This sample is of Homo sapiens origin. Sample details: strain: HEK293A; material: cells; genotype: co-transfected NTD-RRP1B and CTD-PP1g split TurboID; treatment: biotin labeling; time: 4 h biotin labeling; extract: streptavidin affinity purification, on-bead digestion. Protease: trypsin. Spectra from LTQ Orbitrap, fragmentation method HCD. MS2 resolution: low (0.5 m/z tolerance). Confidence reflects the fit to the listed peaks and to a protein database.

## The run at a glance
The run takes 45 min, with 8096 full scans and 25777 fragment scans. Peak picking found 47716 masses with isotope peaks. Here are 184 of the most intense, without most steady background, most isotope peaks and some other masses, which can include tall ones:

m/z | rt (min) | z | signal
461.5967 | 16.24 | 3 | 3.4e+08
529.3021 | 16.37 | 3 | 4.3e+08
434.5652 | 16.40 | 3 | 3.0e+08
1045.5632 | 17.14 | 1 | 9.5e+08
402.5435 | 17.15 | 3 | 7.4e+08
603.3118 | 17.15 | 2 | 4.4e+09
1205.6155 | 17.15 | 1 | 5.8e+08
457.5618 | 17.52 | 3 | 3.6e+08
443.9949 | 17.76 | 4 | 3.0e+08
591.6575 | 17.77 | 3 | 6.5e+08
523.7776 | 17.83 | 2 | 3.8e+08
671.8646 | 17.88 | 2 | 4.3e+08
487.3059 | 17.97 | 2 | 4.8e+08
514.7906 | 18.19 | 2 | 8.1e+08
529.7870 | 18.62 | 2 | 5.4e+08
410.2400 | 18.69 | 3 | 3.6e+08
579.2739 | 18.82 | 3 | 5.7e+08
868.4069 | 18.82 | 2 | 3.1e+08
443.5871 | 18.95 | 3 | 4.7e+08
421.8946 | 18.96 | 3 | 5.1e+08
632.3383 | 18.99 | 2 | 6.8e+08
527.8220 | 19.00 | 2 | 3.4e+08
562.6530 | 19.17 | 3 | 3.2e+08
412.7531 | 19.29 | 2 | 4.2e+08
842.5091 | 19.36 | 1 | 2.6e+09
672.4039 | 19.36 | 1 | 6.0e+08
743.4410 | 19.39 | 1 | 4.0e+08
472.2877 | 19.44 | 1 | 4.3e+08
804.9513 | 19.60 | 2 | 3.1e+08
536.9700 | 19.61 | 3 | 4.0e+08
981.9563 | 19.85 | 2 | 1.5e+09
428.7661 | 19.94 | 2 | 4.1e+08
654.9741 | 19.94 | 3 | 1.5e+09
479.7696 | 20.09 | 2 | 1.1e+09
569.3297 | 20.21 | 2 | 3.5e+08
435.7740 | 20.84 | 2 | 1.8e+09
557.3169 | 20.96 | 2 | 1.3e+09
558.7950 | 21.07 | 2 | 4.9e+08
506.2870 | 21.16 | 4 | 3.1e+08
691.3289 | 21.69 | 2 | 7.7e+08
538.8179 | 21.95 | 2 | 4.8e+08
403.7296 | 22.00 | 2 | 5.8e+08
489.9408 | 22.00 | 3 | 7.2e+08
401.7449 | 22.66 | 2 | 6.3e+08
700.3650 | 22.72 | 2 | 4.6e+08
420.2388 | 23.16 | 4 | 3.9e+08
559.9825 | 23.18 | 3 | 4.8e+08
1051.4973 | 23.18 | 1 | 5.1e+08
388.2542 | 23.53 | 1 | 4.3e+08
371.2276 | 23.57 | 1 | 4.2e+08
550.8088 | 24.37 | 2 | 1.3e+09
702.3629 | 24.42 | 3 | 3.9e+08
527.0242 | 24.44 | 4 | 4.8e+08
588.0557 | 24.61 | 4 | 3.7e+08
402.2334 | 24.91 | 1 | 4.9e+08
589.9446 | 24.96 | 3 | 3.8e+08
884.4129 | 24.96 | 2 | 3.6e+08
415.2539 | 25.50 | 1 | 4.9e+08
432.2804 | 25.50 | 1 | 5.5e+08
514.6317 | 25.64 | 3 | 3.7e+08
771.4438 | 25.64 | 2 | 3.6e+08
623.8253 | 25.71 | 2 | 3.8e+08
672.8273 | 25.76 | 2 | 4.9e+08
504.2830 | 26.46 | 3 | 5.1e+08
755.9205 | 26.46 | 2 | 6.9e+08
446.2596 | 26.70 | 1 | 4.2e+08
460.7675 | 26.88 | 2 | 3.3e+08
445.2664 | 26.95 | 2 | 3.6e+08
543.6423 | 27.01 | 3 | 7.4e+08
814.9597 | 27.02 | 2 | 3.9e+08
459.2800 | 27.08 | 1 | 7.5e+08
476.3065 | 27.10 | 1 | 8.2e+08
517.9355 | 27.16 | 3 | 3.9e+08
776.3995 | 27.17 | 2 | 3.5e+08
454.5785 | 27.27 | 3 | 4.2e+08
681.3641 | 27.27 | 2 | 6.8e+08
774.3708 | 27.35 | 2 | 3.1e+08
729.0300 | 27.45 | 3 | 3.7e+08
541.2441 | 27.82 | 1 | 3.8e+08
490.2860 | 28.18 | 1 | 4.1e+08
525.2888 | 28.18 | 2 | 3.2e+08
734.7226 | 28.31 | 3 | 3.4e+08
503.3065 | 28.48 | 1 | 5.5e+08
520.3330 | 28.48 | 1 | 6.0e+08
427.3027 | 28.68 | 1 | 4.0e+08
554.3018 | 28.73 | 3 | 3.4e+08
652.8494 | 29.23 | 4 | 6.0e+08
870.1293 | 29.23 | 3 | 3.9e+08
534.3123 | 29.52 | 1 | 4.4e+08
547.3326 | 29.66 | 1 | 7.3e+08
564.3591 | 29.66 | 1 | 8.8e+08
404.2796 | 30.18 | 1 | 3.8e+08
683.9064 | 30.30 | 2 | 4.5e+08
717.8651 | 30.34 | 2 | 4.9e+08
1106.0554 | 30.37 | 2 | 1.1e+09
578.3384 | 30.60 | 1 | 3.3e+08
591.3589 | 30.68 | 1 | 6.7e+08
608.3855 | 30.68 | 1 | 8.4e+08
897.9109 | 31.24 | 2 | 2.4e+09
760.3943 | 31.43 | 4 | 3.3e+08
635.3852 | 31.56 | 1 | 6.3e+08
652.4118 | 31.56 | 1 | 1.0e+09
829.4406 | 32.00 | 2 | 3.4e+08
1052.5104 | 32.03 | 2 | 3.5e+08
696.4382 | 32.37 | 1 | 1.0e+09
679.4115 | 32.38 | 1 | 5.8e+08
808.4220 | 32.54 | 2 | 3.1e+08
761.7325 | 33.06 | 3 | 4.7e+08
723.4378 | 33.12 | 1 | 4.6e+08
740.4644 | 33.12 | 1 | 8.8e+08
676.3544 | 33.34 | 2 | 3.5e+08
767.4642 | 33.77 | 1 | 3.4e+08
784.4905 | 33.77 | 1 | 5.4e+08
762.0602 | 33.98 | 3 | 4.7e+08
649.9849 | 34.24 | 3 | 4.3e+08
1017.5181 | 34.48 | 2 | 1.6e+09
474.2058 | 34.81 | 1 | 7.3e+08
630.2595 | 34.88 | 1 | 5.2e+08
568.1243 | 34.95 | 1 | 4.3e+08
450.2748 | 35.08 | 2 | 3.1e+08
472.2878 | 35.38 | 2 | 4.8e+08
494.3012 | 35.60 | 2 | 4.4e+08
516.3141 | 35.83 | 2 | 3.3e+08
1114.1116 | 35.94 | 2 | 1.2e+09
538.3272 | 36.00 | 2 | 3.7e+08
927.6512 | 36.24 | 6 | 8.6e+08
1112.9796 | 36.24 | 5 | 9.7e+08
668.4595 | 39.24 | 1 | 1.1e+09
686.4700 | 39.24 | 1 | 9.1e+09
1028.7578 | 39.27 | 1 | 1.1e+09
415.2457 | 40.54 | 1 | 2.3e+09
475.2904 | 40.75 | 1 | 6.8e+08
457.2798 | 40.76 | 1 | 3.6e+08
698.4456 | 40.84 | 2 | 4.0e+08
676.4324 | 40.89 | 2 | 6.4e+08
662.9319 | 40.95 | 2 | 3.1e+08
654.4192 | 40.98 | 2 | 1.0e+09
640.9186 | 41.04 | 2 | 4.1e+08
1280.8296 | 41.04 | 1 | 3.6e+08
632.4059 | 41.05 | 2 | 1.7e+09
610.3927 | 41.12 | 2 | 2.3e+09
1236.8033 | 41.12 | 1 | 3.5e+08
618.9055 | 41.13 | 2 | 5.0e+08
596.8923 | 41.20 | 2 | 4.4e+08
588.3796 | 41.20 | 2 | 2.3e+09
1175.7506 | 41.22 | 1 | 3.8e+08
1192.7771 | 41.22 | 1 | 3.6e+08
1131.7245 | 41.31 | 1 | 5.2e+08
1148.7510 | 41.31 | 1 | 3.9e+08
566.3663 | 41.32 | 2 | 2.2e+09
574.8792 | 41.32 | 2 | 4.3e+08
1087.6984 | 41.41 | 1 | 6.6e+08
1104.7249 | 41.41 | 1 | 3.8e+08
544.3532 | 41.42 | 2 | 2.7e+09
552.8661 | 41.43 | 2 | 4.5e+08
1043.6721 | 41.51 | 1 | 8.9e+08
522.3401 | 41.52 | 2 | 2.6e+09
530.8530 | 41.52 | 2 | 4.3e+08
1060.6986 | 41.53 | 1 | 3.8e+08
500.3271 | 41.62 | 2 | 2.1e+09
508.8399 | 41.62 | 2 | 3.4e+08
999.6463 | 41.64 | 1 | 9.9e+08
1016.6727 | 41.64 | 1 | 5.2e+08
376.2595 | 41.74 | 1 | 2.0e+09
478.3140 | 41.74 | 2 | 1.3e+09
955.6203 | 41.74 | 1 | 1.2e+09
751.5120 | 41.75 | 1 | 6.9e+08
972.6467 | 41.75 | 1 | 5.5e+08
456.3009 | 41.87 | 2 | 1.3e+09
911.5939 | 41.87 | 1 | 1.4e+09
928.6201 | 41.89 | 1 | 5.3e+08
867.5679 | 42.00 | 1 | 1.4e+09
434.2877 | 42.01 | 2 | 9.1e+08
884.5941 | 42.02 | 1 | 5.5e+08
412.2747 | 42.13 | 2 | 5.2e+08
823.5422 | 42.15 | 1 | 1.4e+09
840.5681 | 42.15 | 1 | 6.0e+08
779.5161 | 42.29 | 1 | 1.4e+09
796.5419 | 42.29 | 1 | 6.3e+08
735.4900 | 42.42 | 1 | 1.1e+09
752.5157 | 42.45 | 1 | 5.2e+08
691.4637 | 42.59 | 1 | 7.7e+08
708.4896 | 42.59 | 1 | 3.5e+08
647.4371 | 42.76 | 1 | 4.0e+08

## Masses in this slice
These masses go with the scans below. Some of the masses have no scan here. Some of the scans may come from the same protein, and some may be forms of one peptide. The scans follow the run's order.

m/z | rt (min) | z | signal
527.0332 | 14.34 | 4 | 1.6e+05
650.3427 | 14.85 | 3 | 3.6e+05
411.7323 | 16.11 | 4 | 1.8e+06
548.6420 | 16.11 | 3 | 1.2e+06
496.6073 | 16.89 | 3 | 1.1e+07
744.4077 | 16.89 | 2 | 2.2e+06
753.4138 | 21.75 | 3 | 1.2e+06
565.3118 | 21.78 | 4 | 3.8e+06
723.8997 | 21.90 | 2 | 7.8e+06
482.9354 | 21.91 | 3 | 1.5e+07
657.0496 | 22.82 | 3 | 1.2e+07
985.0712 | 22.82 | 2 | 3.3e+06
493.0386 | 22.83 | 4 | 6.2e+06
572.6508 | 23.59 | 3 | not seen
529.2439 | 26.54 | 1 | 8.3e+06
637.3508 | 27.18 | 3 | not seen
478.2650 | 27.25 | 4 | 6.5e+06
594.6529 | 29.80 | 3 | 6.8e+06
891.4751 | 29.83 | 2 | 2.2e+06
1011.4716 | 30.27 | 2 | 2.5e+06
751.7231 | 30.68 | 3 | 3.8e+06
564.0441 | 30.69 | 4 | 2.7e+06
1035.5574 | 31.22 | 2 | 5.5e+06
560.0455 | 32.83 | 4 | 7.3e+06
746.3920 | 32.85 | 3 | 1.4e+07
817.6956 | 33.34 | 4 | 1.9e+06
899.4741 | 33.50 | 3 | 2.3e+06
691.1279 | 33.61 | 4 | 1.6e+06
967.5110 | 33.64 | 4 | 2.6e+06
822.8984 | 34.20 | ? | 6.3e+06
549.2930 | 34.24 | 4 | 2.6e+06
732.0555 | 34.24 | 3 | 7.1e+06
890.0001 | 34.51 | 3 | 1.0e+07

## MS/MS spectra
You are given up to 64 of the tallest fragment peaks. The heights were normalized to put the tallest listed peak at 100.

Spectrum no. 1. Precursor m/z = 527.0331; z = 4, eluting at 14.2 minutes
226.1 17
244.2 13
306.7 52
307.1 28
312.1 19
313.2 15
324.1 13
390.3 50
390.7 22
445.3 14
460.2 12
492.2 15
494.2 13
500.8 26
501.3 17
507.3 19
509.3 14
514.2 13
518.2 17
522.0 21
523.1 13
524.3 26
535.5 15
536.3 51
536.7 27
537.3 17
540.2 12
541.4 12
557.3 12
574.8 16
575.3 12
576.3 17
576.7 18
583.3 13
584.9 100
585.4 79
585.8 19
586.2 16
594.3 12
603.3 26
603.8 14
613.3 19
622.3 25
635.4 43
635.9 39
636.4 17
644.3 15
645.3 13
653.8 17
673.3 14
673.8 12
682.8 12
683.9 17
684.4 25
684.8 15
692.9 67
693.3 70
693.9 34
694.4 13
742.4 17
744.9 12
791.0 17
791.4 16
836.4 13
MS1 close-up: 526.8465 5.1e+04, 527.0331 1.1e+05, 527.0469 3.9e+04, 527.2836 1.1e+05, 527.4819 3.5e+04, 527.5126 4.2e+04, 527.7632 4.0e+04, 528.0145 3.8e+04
Fragment ions: y5 at 684.4; y9²⁺ at 536.3; y10²⁺ at 584.9; y10³⁺ at 390.3; y11²⁺ at 635.4; y12²⁺ at 693.3; y13²⁺ at 742.4; y14²⁺ at 791.0; b6 at 622.3; b8 at 836.4
Rank 1: SPQPDPVDTPASTKQRPKR
Match confidence: very high, 99%
Source protein: Proliferation marker protein Ki-67 (MKI67, P46013)

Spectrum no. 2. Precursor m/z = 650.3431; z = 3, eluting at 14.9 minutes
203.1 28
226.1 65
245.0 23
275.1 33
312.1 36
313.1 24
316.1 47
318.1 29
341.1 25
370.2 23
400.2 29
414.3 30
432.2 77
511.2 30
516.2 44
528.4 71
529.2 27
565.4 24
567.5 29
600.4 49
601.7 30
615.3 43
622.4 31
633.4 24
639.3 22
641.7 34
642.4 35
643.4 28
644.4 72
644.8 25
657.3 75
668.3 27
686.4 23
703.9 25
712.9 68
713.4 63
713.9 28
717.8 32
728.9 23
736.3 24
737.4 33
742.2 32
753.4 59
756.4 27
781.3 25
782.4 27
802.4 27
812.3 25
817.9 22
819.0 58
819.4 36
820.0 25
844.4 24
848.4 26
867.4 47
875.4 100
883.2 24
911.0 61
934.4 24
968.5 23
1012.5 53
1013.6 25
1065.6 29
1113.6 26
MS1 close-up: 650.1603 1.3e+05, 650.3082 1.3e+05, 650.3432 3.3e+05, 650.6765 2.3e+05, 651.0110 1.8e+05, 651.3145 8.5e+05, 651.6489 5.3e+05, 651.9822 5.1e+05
Against scan 1, the neutral mass is about 156.10 Da lighter. Recurring here: that scan's b6. Moved by the same mass, divided by the ion's charge: that scan's y5 to 528.4 (y4 here), y12²⁺ to 615.3 (y11²⁺ here), y14²⁺ to 712.9 (y13²⁺ here).
Fragment ions: y3 at 400.2; y4 at 528.4; y7 at 844.4; y9 at 1012.5; y10 at 1113.6; y11²⁺ at 615.3; y13²⁺ at 712.9; y15²⁺ at 819.0; y16²⁺ at 883.2; b6 at 622.4; y2-H2O at 226.1; y4-NH3 at 511.2; prec-H2O³⁺ at 644.4; y4 M+1 at 529.2; y9 M+1 at 1013.6
Rank 1: SPQPDPVDTPASTKQRPK
Match confidence: very high, 99%
Source protein: Proliferation marker protein Ki-67 (MKI67, P46013)

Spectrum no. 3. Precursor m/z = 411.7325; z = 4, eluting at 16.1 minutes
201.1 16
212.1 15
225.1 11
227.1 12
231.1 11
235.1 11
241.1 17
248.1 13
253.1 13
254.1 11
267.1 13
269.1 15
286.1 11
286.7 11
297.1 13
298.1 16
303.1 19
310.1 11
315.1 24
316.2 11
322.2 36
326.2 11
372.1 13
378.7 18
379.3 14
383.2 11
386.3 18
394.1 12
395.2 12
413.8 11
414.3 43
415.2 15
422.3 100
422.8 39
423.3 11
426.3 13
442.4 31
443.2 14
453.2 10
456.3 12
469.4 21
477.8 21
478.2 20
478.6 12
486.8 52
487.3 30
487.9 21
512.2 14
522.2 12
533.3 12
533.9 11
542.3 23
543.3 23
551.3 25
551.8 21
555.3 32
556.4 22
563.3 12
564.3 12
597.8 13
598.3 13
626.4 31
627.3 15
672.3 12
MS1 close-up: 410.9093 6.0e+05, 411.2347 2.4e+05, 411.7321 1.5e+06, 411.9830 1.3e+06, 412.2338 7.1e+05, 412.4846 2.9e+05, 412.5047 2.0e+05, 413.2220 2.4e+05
Fragment ions: y2 at 303.1; y5²⁺ at 322.2; y7²⁺ at 422.3; y8²⁺ at 486.8; y9²⁺ at 551.3; b3 at 315.1; b4 at 414.3; b6 at 672.3; b4 M+1 at 415.2
Rank 1: KADVEEESLALRKR
Match confidence: very high, 99%
Source protein: Proliferation marker protein Ki-67 (MKI67, P46013)

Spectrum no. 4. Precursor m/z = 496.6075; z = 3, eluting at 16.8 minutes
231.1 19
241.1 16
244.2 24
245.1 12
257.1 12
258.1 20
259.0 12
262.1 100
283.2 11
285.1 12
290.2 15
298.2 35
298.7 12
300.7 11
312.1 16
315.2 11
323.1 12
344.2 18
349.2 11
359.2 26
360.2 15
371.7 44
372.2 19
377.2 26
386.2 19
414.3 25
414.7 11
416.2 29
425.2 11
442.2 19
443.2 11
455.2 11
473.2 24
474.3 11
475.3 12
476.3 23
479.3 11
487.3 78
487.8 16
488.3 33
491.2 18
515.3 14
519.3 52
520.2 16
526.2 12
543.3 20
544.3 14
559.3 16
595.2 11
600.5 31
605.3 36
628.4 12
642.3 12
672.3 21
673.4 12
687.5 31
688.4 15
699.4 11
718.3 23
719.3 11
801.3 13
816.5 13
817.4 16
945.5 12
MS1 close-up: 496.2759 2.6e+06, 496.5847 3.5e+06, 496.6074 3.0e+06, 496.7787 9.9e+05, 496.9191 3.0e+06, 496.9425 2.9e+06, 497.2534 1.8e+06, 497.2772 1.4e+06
Against scan 3, the neutral mass is about 156.10 Da lighter. Shared peaks include scan 3's b3, b4 and b6. Moved by the same mass, divided by the ion's charge: that scan's y7²⁺ to 344.2 (y6²⁺ here), y9²⁺ to 473.2 (y8²⁺ here).
Fragment ions: y3 at 416.2; y4 at 487.3; y5 at 600.5; y6 at 687.5; y6²⁺ at 344.2; y7 at 816.5; y8 at 945.5; y8²⁺ at 473.2; b3 at 315.2; b4 at 414.3; b5 at 543.3; b6 at 672.3; b7 at 801.3; b3-NH3 at 298.2; a5 at 515.3; y6 M+1 at 688.4
Rank 1: KADVEEESLALRK
Match confidence: very high, 99%
Source protein: Proliferation marker protein Ki-67 (MKI67, P46013)

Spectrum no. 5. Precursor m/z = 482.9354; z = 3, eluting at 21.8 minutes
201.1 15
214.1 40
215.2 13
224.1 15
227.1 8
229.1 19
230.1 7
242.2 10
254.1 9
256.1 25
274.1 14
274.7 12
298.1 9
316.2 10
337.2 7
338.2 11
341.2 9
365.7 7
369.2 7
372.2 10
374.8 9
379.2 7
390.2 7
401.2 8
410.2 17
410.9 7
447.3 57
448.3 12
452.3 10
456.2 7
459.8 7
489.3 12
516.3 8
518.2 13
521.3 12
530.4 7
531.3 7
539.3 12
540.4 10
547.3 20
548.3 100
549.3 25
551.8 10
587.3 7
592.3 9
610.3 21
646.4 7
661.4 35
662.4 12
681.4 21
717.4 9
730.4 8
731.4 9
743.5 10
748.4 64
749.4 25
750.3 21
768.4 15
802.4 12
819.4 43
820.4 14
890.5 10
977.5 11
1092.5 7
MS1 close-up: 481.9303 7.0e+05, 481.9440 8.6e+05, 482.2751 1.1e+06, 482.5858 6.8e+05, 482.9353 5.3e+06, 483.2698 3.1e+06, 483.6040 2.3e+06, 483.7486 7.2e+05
Fragment ions: y3 at 390.2; y4 at 447.3; y5 at 548.3; y5²⁺ at 274.7; y6 at 661.4; y7 at 748.4; y7²⁺ at 374.8; y8 at 819.4; y8²⁺ at 410.2; y9 at 890.5; y10 at 977.5; y10²⁺ at 489.3; y11 at 1092.5; b2 at 242.2; y3-H2O at 372.2; y5-H2O at 530.4; y5-NH3 at 531.3; y7-H2O at 730.4; y7-NH3 at 731.4; y7-H2O²⁺ at 365.7; y8-NH3 at 802.4; b3-H2O at 337.2; b3-NH3 at 338.2; b4-H2O at 452.3; b5-H2O at 539.3; b6-H2O at 610.3; b7-H2O²⁺ at 341.2; b8-H2O at 768.4; a2 at 214.1; b2-H2O or y4²⁺ at 224.1; y4 M+1 at 448.3; y5 M+1 at 549.3; y6 M+1 at 662.4; y7 M+1 at 749.4; y8 M+1 at 820.4
Rank 1: QILDSAASLTGSKR
Match confidence: very high, 99%
Source protein: Proliferation marker protein Ki-67 (MKI67, P46013)

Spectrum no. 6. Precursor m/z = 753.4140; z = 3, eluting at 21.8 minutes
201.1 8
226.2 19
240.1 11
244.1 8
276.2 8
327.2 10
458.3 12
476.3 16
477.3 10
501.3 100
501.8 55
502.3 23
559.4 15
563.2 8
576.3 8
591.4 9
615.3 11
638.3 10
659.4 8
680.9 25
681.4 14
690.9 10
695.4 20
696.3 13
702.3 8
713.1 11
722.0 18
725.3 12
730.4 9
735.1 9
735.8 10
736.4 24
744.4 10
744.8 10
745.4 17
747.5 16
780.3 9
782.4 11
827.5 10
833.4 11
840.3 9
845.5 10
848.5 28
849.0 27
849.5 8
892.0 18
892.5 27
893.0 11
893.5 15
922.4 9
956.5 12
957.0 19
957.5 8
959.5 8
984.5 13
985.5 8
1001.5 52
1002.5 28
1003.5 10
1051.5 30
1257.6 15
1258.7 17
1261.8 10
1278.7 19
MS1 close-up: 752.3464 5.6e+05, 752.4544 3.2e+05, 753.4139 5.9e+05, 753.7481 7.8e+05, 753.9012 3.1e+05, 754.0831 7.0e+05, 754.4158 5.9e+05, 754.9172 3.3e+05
Fragment ions: y5 at 576.3; y8 at 833.4; y10 at 1001.5; y10²⁺ at 501.3; y12²⁺ at 615.3; y14²⁺ at 736.4; y16²⁺ at 848.5; y17²⁺ at 892.0; y18²⁺ at 957.0; y19³⁺ at 680.9; b4 at 476.3; b5 at 563.2; b11 at 1257.6; y7-H2O at 744.4; y7-NH3 at 745.4; b2-H2O at 201.1; b4-H2O or y4-NH3 at 458.3; prec-H2O³⁺ at 747.5; y10 M+1 at 1002.5
Rank 1: AFKESPKQILDPAASVTGSRR
Match confidence: very high, 99%
Source protein: Proliferation marker protein Ki-67 (MKI67, P46013)

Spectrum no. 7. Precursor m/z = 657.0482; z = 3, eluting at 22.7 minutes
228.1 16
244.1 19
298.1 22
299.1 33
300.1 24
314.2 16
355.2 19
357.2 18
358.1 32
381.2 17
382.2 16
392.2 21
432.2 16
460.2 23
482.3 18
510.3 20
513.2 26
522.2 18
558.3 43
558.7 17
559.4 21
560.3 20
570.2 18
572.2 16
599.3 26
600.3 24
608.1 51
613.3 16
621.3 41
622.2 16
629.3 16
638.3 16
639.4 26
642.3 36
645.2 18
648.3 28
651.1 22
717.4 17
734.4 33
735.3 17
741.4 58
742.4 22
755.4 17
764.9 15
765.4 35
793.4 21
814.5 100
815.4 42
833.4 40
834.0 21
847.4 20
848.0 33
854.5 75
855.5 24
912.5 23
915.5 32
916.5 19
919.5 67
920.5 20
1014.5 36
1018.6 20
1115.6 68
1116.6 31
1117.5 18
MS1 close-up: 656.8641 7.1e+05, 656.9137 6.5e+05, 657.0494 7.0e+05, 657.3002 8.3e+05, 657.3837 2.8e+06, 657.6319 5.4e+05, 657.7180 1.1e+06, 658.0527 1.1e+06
Fragment ions: y4 at 392.2; y6 at 621.3; y7 at 734.4; y9 at 919.5; y9²⁺ at 460.2; y10 at 1018.6; y10²⁺ at 510.3; y11 at 1115.6; y11²⁺ at 558.3; y15²⁺ at 793.4; b5 at 513.2; b6 at 642.3; b7 at 741.4; b8 at 854.5; b18²⁺ at 912.5; y7-NH3 at 717.4; a3 at 228.1; prec-H2O³⁺ at 651.1; y6 M+1 at 622.2; y7 M+1 at 735.3; b7 M+1 at 742.4; b8 M+1 at 855.5; y9 M+1 at 920.5; y11 M+1 at 1116.6
Rank 1: VGVKEEVLPVGKLTQTSGK
Match confidence: very high, 99%
Source protein: Proliferation marker protein Ki-67 (MKI67, P46013)

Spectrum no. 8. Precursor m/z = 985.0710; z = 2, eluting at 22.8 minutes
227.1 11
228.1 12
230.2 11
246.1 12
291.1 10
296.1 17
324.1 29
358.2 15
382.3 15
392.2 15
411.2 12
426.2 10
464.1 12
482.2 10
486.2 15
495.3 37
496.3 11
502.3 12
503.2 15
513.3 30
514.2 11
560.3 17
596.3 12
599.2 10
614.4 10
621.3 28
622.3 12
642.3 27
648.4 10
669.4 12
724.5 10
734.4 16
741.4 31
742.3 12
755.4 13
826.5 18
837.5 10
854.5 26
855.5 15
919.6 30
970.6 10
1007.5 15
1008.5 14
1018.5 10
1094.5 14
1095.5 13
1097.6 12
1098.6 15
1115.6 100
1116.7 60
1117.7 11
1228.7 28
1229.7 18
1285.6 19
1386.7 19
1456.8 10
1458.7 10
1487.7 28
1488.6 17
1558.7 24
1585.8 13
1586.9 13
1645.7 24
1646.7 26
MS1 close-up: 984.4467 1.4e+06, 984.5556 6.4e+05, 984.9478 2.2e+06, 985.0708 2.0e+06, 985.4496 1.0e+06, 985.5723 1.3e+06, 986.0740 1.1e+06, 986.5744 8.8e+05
Same neutral mass as scan 7, in a different charge state and at about the same time. Recurring here: that scan's b7, b8, y4, y6, y7, y9, y10 and y11.
Fragment ions: y3 at 291.1; y4 at 392.2; y6 at 621.3; y7 at 734.4; y9 at 919.6; y10 at 1018.5; y11 at 1115.6; y12 at 1228.7; y14 at 1456.8; y15 at 1585.8; b5 at 513.3; b6 at 642.3; b7 at 741.4; b8 at 854.5; y5-H2O at 502.3; y5-NH3 at 503.2; y11-H2O at 1097.6; y11-NH3 at 1098.6; b5-H2O at 495.3; b7-NH3 at 724.5; b8-NH3 at 837.5; a3 at 228.1; a6 at 614.4; a8 at 826.5; b5 M+1 at 514.2; y6 M+1 at 622.3; b7 M+1 at 742.3; b8 M+1 at 855.5; y11 M+1 at 1116.7; y12 M+1 at 1229.7; y15 M+1 at 1586.9
Rank 1: VGVKEEVLPVGKLTQTSGK
Match confidence: very high, 99%
Source protein: Proliferation marker protein Ki-67 (MKI67, P46013)

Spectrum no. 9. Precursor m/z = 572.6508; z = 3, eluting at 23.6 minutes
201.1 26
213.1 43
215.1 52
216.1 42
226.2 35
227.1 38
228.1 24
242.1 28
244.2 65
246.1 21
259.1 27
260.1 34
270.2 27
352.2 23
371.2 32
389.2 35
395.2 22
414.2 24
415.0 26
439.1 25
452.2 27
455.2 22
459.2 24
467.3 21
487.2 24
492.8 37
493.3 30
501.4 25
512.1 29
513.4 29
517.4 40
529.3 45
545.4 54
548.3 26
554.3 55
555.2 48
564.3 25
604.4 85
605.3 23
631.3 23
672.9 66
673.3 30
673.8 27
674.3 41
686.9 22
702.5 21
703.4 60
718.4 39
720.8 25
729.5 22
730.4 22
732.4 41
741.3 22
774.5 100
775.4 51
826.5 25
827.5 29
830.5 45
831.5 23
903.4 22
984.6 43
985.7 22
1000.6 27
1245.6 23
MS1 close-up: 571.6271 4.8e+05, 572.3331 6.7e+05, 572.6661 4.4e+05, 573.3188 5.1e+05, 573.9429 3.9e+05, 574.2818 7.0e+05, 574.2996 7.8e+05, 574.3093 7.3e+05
Fragment ions: y3 at 389.2; y4 at 517.4; y5 at 604.4; y6 at 703.4; y6²⁺ at 352.2; y7 at 774.5; y9 at 984.6; y9²⁺ at 492.8; y13³⁺ at 501.4; b2 at 215.1; b6 at 732.4; b13²⁺ at 720.8; y11³⁺ or b7²⁺ at 415.0; y5 M+1 at 605.3; y7 M+1 at 775.4; y9 M+1 at 985.7
Rank 1: VDMKEEPLAVSKLTR
Match confidence: very high, 99%
Source protein: Proliferation marker protein Ki-67 (MKI67, P46013)

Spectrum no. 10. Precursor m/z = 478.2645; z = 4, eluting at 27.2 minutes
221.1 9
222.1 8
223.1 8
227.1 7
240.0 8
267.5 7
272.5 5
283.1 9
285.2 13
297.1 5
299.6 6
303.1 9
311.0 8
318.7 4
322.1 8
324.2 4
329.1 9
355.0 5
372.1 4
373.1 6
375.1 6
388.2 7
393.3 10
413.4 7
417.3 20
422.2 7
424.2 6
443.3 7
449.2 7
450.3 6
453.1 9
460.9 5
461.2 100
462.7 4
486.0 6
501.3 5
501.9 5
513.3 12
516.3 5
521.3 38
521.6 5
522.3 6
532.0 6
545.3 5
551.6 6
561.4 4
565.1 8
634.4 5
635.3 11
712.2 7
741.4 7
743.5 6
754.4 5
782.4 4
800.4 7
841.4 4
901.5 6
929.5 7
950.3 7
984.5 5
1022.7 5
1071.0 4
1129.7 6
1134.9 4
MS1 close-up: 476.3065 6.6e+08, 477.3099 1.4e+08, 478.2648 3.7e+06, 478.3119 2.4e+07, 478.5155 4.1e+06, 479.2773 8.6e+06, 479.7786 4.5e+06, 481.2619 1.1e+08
Fragment ions: y2 at 303.1; y4 at 521.3; b3 at 329.1; b10 at 1129.7; y2-H2O at 285.2; y10-H2O³⁺ at 417.3
Rank 1: SLKKADVEEEFLAFRK
Match confidence: very high, 99%
Source protein: Proliferation marker protein Ki-67 (MKI67, P46013)

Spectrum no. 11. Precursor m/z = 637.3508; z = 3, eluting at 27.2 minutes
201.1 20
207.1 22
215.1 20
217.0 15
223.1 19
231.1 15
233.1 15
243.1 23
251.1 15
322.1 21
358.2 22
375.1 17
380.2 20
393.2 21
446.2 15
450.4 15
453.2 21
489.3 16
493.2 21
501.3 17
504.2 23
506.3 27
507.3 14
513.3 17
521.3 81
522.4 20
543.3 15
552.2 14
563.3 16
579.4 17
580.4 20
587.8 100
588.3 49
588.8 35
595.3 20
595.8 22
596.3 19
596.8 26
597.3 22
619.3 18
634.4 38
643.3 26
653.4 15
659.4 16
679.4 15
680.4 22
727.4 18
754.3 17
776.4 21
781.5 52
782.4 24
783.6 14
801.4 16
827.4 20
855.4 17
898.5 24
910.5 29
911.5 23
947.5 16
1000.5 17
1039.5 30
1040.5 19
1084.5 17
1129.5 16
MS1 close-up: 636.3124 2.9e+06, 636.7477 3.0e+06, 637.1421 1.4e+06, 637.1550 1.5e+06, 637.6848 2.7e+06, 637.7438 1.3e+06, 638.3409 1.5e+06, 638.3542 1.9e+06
Fragment ions: y3 at 450.4; y4 at 521.3; y5 at 634.4; y6 at 781.5; y7 at 910.5; y8 at 1039.5; y12²⁺ at 727.4; y14²⁺ at 855.4; b2 at 201.1; b6 at 643.3; b9 at 1000.5; b10 at 1129.5; y4 M+1 at 522.4; y6 M+1 at 782.4; y8 M+1 at 1040.5
Rank 1: SLKKADVEEEFLAFRK
Match confidence: very high, 99%
Source protein: Proliferation marker protein Ki-67 (MKI67, P46013)

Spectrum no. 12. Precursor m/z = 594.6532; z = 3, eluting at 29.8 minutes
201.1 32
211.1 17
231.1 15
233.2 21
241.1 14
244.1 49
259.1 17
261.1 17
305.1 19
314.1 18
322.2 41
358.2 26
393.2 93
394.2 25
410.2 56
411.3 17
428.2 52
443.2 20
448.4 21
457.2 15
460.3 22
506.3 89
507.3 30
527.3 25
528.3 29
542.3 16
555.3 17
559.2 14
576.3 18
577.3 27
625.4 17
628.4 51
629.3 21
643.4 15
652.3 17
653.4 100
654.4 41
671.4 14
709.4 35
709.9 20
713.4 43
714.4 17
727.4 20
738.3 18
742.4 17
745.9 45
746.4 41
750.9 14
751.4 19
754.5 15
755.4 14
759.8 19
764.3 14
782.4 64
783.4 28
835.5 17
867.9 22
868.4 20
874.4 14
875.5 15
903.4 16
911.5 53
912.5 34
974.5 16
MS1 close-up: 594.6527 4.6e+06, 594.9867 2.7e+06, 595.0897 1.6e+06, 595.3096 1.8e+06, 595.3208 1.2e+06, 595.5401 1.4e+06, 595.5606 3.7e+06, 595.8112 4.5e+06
Relative to scan 11, the neutral mass is about 128.09 Da lighter. Recurring here: scan 11's b2 and b6. Shifted by that mass: that scan's y3 to 322.2 (y2 here), y4 to 393.2 (y3 here), y5 to 506.3 (y4 here), y6 to 653.4 (y5 here), y7 to 782.4 (y6 here).
Fragment ions: y2 at 322.2; y3 at 393.2; y4 at 506.3; y5 at 653.4; y6 at 782.4; y7 at 911.5; y12²⁺ at 727.4; b2 at 201.1; b4 at 457.2; b5 at 528.3; b6 at 643.4; b7 at 742.4; y2-NH3 at 305.1; b6-H2O at 625.4; y3 M+1 at 394.2; y4 M+1 at 507.3; y5 M+1 at 654.4; y6 M+1 at 783.4; y7 M+1 at 912.5
Rank 1: SLKKADVEEEFLAFR
Match confidence: very high, 99%
Source protein: Proliferation marker protein Ki-67 (MKI67, P46013)

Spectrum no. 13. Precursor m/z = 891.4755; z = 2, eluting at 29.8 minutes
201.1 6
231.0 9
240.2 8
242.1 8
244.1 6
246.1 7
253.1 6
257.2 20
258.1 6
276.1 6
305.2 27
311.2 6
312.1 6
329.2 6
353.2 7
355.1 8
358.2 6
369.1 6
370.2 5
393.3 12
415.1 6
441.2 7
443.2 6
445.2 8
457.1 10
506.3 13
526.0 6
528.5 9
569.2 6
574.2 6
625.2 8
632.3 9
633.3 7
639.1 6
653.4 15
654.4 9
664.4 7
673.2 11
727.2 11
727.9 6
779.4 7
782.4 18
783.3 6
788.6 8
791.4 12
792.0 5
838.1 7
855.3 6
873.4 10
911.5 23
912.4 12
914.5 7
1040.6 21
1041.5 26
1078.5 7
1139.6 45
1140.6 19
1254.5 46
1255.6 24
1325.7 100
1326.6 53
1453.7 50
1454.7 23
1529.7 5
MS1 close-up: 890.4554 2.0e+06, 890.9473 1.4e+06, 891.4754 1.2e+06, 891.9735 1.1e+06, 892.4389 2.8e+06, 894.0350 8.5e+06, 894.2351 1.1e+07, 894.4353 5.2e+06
The same neutral mass as scan 12, in a different charge state and at about the same time. The peaks in common include that scan's b2, b5, y3, y4, y5, y6 and y7.
Fragment ions: y3 at 393.3; y4 at 506.3; y5 at 653.4; y6 at 782.4; y7 at 911.5; y8 at 1040.6; y9 at 1139.6; y10 at 1254.5; y11 at 1325.7; y12 at 1453.7; y13²⁺ at 791.4; b2 at 201.1; b3 at 329.2; b5 at 528.5; y2-NH3 at 305.2; b3-H2O at 311.2; b6-H2O at 625.2; y6 M+1 at 783.3; y7 M+1 at 912.4; y9 M+1 at 1140.6; y10 M+1 at 1255.6; y11 M+1 at 1326.6; y12 M+1 at 1454.7
Rank 1: SLKKADVEEEFLAFR
Match confidence: very high, 99%
Source protein: Proliferation marker protein Ki-67 (MKI67, P46013)

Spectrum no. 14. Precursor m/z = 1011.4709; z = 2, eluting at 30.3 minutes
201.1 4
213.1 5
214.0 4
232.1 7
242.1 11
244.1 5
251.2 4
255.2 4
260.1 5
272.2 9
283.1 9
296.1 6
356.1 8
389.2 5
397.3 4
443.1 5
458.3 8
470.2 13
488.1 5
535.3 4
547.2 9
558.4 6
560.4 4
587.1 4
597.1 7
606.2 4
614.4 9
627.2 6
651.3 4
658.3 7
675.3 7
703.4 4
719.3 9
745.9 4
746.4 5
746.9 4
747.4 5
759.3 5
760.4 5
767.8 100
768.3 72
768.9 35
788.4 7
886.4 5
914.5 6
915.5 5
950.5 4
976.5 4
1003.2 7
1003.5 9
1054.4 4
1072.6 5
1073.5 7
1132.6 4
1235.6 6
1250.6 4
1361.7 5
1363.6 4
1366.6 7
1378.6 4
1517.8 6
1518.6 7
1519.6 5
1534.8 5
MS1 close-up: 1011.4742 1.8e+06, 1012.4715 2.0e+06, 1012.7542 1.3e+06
Fragment ions: y2 at 272.2; y3 at 458.3; y4 at 614.4; y11 at 1366.6; y12²⁺ at 719.3; y13 at 1534.8; y13²⁺ at 767.8; b2 at 260.1; b4 at 488.1; y2-NH3 at 255.2; y7-NH3 at 914.5; y9-NH3 at 1072.6; y10-NH3 at 1235.6; y13-NH3 at 1517.8; b2-H2O at 242.1; b3-NH3 at 356.1; b4-H2O at 470.2; b10-H2O at 1073.5; a2 at 232.1; y13-NH3 M+1 at 1518.6
Rank 1: QMLDPANYGTGMERWPR
Match confidence: very high, 99%
Source protein: Proliferation marker protein Ki-67 (MKI67, P46013)

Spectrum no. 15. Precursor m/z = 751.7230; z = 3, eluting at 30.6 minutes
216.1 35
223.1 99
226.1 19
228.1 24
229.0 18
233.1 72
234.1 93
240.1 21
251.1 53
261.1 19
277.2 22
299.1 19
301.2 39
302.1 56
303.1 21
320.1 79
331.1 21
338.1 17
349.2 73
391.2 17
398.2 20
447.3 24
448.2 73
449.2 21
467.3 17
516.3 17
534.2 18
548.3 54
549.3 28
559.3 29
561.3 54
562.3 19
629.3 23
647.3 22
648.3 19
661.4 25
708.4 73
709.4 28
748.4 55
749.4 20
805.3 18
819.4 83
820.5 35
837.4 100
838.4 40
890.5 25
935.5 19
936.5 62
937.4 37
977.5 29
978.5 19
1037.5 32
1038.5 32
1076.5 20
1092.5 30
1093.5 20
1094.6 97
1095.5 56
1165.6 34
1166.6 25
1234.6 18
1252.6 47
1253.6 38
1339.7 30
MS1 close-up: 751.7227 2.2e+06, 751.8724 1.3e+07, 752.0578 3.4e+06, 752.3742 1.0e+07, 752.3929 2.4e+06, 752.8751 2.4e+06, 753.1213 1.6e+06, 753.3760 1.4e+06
Relative to scan 5, this peptide measures about 806.36 Da heavier. The peaks in common include that scan's y4, y5, y6, y7, y8, y9, y10 and y11.
Fragment ions: y4 at 447.3; y5 at 548.3; y6 at 661.4; y7 at 748.4; y8 at 819.4; y9 at 890.5; y10 at 977.5; y11 at 1092.5; a3 at 338.1; a4 at 467.3; b8 or y18-H2O²⁺ at 935.5; y7 M+1 at 749.4; y8 M+1 at 820.5; y10 M+1 at 978.5; y11 M+1 at 1093.5
Rank 1: AFM(ox)ESPKQILDSAASLTGSKR
Match confidence: very high, 99%
Source protein: Proliferation marker protein Ki-67 (MKI67, P46013)

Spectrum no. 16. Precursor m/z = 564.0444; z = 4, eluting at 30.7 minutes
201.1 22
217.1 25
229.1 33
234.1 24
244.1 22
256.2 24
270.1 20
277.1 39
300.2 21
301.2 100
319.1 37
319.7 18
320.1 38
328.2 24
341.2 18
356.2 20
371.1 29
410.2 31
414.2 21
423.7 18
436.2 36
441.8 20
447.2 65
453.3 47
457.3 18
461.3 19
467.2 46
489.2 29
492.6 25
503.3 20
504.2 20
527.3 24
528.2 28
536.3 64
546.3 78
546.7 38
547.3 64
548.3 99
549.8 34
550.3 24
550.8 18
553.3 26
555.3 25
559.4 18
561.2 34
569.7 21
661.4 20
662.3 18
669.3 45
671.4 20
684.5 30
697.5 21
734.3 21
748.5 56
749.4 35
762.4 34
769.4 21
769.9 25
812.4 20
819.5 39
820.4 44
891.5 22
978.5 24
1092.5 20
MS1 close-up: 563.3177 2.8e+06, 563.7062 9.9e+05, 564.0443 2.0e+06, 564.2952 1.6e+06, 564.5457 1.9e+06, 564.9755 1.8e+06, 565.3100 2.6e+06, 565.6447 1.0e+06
The same neutral mass as scan 15, at another charge and at about the same time. Shared peaks include scan 15's y4, y5, y6, y7, y8 and y11.
Fragment ions: y4 at 447.2; y5 at 548.3; y6 at 661.4; y7 at 748.5; y8 at 819.5; y8²⁺ at 410.2; y10²⁺ at 489.2; y11 at 1092.5; y11²⁺ at 546.7; b2-H2O at 201.1; y7 M+1 at 749.4
Rank 1: AFM(ox)ESPKQILDSAASLTGSKR
Match confidence: high, 90%
Source protein: Proliferation marker protein Ki-67 (MKI67, P46013)

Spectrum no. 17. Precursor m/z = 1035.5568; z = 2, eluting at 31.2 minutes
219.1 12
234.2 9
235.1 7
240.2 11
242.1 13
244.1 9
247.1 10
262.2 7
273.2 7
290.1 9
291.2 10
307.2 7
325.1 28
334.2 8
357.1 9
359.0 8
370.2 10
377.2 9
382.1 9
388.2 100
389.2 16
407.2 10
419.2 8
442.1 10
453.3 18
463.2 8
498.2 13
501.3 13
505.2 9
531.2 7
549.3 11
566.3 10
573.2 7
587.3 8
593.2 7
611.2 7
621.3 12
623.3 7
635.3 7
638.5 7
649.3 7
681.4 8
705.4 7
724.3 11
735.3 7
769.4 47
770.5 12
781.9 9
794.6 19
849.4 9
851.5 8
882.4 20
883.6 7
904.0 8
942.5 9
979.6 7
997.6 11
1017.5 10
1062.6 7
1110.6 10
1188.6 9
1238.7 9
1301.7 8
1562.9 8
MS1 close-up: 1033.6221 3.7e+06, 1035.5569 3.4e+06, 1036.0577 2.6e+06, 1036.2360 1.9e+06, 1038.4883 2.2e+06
Fragment ions: y2 at 234.2; y3 at 291.2; y4 at 388.2; y5 at 501.3; y8 at 769.4; y9 at 882.4; y10 at 997.6; y11 at 1110.6; y12 at 1238.7; y15 at 1562.9; y15²⁺ at 781.9; b2 at 219.1; b4 at 407.2; b11 at 1188.6; b12 at 1301.7; y3-H2O at 273.2; y4-H2O at 370.2; y10-H2O at 979.6; b6-H2O at 587.3; b9-H2O at 942.5; y8 M+1 at 770.5
Rank 1: AFMGTPVQKLDLPGNLPGSK
Match confidence: very high, 99%
Source protein: Proliferation marker protein Ki-67 (MKI67, P46013)

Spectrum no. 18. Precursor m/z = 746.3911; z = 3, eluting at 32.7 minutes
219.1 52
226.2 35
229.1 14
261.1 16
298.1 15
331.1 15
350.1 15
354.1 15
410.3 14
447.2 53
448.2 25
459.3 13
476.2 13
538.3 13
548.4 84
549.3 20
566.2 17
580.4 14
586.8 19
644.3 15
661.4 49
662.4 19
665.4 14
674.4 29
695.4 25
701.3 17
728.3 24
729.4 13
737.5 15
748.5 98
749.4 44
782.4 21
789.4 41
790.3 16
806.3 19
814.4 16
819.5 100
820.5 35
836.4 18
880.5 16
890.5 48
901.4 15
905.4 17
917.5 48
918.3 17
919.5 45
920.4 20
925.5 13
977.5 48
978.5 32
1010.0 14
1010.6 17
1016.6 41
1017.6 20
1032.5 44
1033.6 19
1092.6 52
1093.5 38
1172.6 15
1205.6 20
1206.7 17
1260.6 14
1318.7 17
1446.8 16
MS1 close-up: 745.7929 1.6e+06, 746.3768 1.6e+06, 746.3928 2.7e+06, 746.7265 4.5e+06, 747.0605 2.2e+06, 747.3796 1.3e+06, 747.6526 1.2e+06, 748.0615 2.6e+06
Against scan 15, the neutral mass is about 16.00 Da lighter. Recurring here: scan 15's y4, y5, y6, y7, y8, y9, y10 and y11.
Fragment ions: y4 at 447.2; y5 at 548.4; y6 at 661.4; y7 at 748.5; y8 at 819.5; y8²⁺ at 410.3; y9 at 890.5; y10 at 977.5; y11 at 1092.6; y12 at 1205.6; y13 at 1318.7; y14 at 1446.8; y17²⁺ at 880.5; y19²⁺ at 1010.0; b2 at 219.1; b3 at 350.1; b5 at 566.2; b8 at 919.5; b9 at 1032.5; b11 at 1260.6; b12²⁺ at 674.4; b15²⁺ at 789.4; y6-NH3 at 644.3; b8-H2O at 901.4; b12-H2O²⁺ at 665.4; y16²⁺ or b16-H2O²⁺ at 836.4; y5 M+1 at 549.3; y6 M+1 at 662.4; y7 M+1 at 749.4; y8 M+1 at 820.5; b8 M+1 at 920.4; y10 M+1 at 978.5; b9 M+1 at 1033.6; y11 M+1 at 1093.5; y12 M+1 at 1206.7
Rank 1: AFMESPKQILDSAASLTGSKR
Match confidence: very high, 99%
Source protein: Proliferation marker protein Ki-67 (MKI67, P46013)

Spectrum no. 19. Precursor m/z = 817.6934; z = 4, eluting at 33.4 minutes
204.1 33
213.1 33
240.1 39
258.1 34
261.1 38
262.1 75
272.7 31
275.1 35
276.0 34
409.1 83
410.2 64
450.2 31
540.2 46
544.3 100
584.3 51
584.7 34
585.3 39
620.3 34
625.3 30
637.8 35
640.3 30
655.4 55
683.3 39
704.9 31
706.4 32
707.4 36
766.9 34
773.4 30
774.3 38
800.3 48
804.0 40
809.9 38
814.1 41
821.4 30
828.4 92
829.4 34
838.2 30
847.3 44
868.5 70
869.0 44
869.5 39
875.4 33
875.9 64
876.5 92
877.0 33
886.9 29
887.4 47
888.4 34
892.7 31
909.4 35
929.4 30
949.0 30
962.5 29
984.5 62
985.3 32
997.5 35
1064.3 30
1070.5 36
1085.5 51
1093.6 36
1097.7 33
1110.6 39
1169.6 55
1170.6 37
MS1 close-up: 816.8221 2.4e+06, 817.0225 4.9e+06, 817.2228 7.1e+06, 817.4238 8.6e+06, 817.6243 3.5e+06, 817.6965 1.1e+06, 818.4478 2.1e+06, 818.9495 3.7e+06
Fragment ions: y5 at 544.3; y8 at 828.4; y11 at 1169.6; y16²⁺ at 868.5; y19²⁺ at 997.5; y20²⁺ at 1070.5; b8 at 800.3; b15²⁺ at 766.9; b18²⁺ at 929.4; y6-NH3 at 640.3; y8 M+1 at 829.4; y11 M+1 at 1170.6
Rank 1: AAVGEEKDINTFVGTPVEKLDLLGNLPGSKR
Match confidence: high, 90%
Source protein: Proliferation marker protein Ki-67 (MKI67, P46013)

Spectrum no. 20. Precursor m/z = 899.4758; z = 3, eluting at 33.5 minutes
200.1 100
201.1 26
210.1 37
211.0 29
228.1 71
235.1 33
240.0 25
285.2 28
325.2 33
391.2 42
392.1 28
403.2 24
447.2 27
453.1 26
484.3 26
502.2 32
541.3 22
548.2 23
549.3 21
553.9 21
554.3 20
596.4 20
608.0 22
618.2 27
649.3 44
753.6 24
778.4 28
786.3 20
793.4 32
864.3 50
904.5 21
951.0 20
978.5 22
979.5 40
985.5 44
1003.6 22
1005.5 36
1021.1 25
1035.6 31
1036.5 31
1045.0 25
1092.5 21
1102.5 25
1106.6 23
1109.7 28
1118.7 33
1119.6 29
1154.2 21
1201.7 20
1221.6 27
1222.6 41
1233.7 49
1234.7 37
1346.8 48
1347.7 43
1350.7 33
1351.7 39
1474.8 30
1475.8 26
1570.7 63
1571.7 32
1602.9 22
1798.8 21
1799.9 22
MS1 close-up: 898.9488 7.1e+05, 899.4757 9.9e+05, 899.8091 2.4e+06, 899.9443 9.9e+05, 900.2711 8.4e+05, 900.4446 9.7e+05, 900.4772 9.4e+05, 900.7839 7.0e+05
Fragment ions: y4 at 447.2; y5 at 548.2; y8 at 904.5; y9 at 1005.5; y10 at 1118.7; y11 at 1233.7; y12 at 1346.8; y13 at 1474.8; y14 at 1602.9; y18²⁺ at 979.5; y19²⁺ at 1045.0; b2 at 228.1; b3 at 391.2; b11 at 1222.6; b12 at 1350.7; y2-H2O at 285.2; b2-H2O at 210.1; a2 at 200.1; y10 M+1 at 1119.6; y11 M+1 at 1234.7; y12 M+1 at 1347.7; y13 M+1 at 1475.8
Rank 1: NIYAFMGTPVQKLDLTENLTGSKR
Match confidence: very high, 99%
Source protein: Proliferation marker protein Ki-67 (MKI67, P46013)

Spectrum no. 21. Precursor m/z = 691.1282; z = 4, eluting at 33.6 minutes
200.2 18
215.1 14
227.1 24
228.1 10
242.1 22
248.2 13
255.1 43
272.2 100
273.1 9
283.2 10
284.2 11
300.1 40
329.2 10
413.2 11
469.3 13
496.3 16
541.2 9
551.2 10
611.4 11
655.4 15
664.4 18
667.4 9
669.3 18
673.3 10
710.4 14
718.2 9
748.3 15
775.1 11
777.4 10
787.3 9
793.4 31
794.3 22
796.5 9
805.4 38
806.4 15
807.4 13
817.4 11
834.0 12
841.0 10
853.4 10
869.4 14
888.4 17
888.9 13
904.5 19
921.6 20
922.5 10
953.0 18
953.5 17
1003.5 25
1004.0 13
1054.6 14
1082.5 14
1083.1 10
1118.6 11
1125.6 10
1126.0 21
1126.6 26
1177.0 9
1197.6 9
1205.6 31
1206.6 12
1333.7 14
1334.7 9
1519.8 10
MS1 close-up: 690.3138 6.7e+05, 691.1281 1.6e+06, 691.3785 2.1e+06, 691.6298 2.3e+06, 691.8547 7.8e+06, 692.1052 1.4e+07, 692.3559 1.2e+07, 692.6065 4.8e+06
Fragment ions: y4 at 551.2; y5 at 664.4; y6 at 793.4; y7 at 921.6; y9 at 1125.6; y11²⁺ at 655.4; y13²⁺ at 777.4; y14²⁺ at 834.0; y15²⁺ at 869.4; y22³⁺ at 841.0; b2 at 242.1; b7²⁺ at 413.2; y7-NH3 at 904.5; b12²⁺ or a6 at 669.3; y7 M+1 at 922.5
Rank 1: LQTPKEKAQALEDLAGFKELFQTR
Match confidence: very high, 99%
Source protein: Proliferation marker protein Ki-67 (MKI67, P46013)

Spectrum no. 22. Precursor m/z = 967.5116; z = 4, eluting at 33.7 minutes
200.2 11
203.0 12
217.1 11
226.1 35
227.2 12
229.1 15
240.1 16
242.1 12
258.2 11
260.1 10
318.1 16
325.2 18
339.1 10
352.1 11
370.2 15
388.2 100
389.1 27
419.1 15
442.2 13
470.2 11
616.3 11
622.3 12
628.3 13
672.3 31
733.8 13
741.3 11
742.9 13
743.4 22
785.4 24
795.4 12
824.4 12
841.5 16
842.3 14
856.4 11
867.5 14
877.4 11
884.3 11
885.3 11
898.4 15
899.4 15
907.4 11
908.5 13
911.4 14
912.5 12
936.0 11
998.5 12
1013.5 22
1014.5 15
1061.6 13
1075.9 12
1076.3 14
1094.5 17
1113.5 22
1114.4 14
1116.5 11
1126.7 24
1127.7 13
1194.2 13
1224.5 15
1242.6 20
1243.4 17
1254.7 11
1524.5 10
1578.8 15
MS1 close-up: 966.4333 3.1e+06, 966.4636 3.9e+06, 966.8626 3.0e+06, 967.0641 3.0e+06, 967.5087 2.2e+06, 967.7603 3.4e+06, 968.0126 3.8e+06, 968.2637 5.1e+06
Fragment ions: y4 at 388.2; y7 at 672.3; y8 at 785.4; y9 at 898.4; y10 at 1013.5; y11 at 1126.7; y12 at 1254.7; y15 at 1578.8; b2 at 203.0; b3 at 318.1; b4 at 419.1; b7 at 741.3; b9 at 911.4; b10 at 998.5; b11 at 1113.5; b12 at 1242.6; b14²⁺ at 742.9; b16²⁺ at 856.4; b20²⁺ at 1094.5; y2-NH3 at 217.1; b12-H2O at 1224.5; a6 at 616.3; y4 M+1 at 389.1; y10 M+1 at 1014.5; b11 M+1 at 1114.4; y11 M+1 at 1127.7; b12 M+1 at 1243.4
Rank 1: AMDTPKPAVSDEKNINTFVETPVQKLDLLGNLPGSK
Match confidence: very high, 99%
Source protein: Proliferation marker protein Ki-67 (MKI67, P46013)

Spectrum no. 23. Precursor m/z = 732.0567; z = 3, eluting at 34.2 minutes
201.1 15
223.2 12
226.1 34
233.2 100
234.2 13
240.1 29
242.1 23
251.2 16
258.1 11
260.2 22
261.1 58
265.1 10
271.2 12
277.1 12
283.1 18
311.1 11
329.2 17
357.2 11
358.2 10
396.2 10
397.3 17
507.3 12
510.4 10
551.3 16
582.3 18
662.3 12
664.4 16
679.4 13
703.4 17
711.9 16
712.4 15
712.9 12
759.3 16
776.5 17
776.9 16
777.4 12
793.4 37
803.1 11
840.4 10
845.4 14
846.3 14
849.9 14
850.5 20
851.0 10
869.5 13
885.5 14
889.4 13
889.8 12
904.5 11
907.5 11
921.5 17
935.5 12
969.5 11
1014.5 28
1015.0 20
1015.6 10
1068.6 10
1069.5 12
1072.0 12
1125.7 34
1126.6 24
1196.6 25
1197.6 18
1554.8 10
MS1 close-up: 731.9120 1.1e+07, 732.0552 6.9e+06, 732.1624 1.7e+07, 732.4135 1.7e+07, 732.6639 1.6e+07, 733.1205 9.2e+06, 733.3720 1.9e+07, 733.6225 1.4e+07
Against scan 21, the neutral mass is about 567.34 Da lighter. Recurring here: scan 21's y4, y5, y6, y7, y9 and y15²⁺.
Fragment ions: y4 at 551.3; y5 at 664.4; y6 at 793.4; y6²⁺ at 397.3; y7 at 921.5; y8 at 1068.6; y9 at 1125.7; y10 at 1196.6; y15²⁺ at 869.5; y17²⁺ at 969.5; b2 at 258.1; b3 at 329.2; b8 at 885.5; b10 at 1069.5; y7-NH3 at 904.5; b2-H2O at 240.1; b3-H2O at 311.1; b5-H2O at 510.4; y10 M+1 at 1197.6
Rank 1: EKAQALEDLAGFKELFQTR
Match confidence: very high, 99%
Source protein: Proliferation marker protein Ki-67 (MKI67, P46013)

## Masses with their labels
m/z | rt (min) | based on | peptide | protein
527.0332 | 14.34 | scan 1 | SPQPDPVDTPASTKQRPKR | MKI67
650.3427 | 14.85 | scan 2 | SPQPDPVDTPASTKQRPK | MKI67
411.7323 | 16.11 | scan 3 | KADVEEESLALRKR | MKI67
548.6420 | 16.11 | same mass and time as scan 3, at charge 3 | KADVEEESLALRKR | MKI67
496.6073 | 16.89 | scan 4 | KADVEEESLALRK | MKI67
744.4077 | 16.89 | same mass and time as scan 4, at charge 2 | KADVEEESLALRK | MKI67
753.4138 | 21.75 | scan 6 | AFKESPKQILDPAASVTGSRR | MKI67
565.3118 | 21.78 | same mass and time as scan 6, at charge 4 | AFKESPKQILDPAASVTGSRR | MKI67
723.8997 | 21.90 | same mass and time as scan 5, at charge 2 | QILDSAASLTGSKR | MKI67
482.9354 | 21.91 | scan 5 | QILDSAASLTGSKR | MKI67
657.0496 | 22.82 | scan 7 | VGVKEEVLPVGKLTQTSGK | MKI67
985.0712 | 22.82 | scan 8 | VGVKEEVLPVGKLTQTSGK | MKI67
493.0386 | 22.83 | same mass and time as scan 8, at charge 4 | VGVKEEVLPVGKLTQTSGK | MKI67
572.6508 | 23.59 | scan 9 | VDMKEEPLAVSKLTR | MKI67
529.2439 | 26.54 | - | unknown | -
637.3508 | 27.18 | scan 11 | SLKKADVEEEFLAFRK | MKI67
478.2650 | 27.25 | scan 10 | SLKKADVEEEFLAFRK | MKI67
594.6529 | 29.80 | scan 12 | SLKKADVEEEFLAFR | MKI67
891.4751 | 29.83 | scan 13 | SLKKADVEEEFLAFR | MKI67
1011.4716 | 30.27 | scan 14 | QMLDPANYGTGMERWPR | MKI67
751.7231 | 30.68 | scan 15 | AFM(ox)ESPKQILDSAASLTGSKR | MKI67
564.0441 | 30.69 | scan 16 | AFM(ox)ESPKQILDSAASLTGSKR | MKI67
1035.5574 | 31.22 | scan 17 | AFMGTPVQKLDLPGNLPGSK | MKI67
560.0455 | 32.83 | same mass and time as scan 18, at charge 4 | AFMESPKQILDSAASLTGSKR | MKI67
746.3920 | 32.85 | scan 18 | AFMESPKQILDSAASLTGSKR | MKI67
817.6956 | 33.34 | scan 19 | AAVGEEKDINTFVGTPVEKLDLLGNLPGSKR | MKI67
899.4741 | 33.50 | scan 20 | NIYAFMGTPVQKLDLTENLTGSKR | MKI67
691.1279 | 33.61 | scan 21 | LQTPKEKAQALEDLAGFKELFQTR | MKI67
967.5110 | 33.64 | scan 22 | AMDTPKPAVSDEKNINTFVETPVQKLDLLGNLPGSK | MKI67
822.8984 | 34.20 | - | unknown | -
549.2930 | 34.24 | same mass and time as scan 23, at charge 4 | EKAQALEDLAGFKELFQTR | MKI67
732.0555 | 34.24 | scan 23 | EKAQALEDLAGFKELFQTR | MKI67
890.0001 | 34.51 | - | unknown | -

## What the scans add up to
- Scans 1, 2, 3, 4, 5, 6, 7, 8, 9, 10, 11, 12, 13, 14, 15, 16, 17, 18, 19, 20, 21, 22 and 23: 18 peptides of Proliferation marker protein Ki-67 (MKI67, P46013). These scans cover residues 1550-1573, 1575-1598, 1675-1695, 1880-1895, 1909-1939, 2006-2024, 2048-2064, 2245-2258, 2281-2300, 2344-2362, 2386-2421, 2489-2503 and 2524-2544 of its 3256 residues.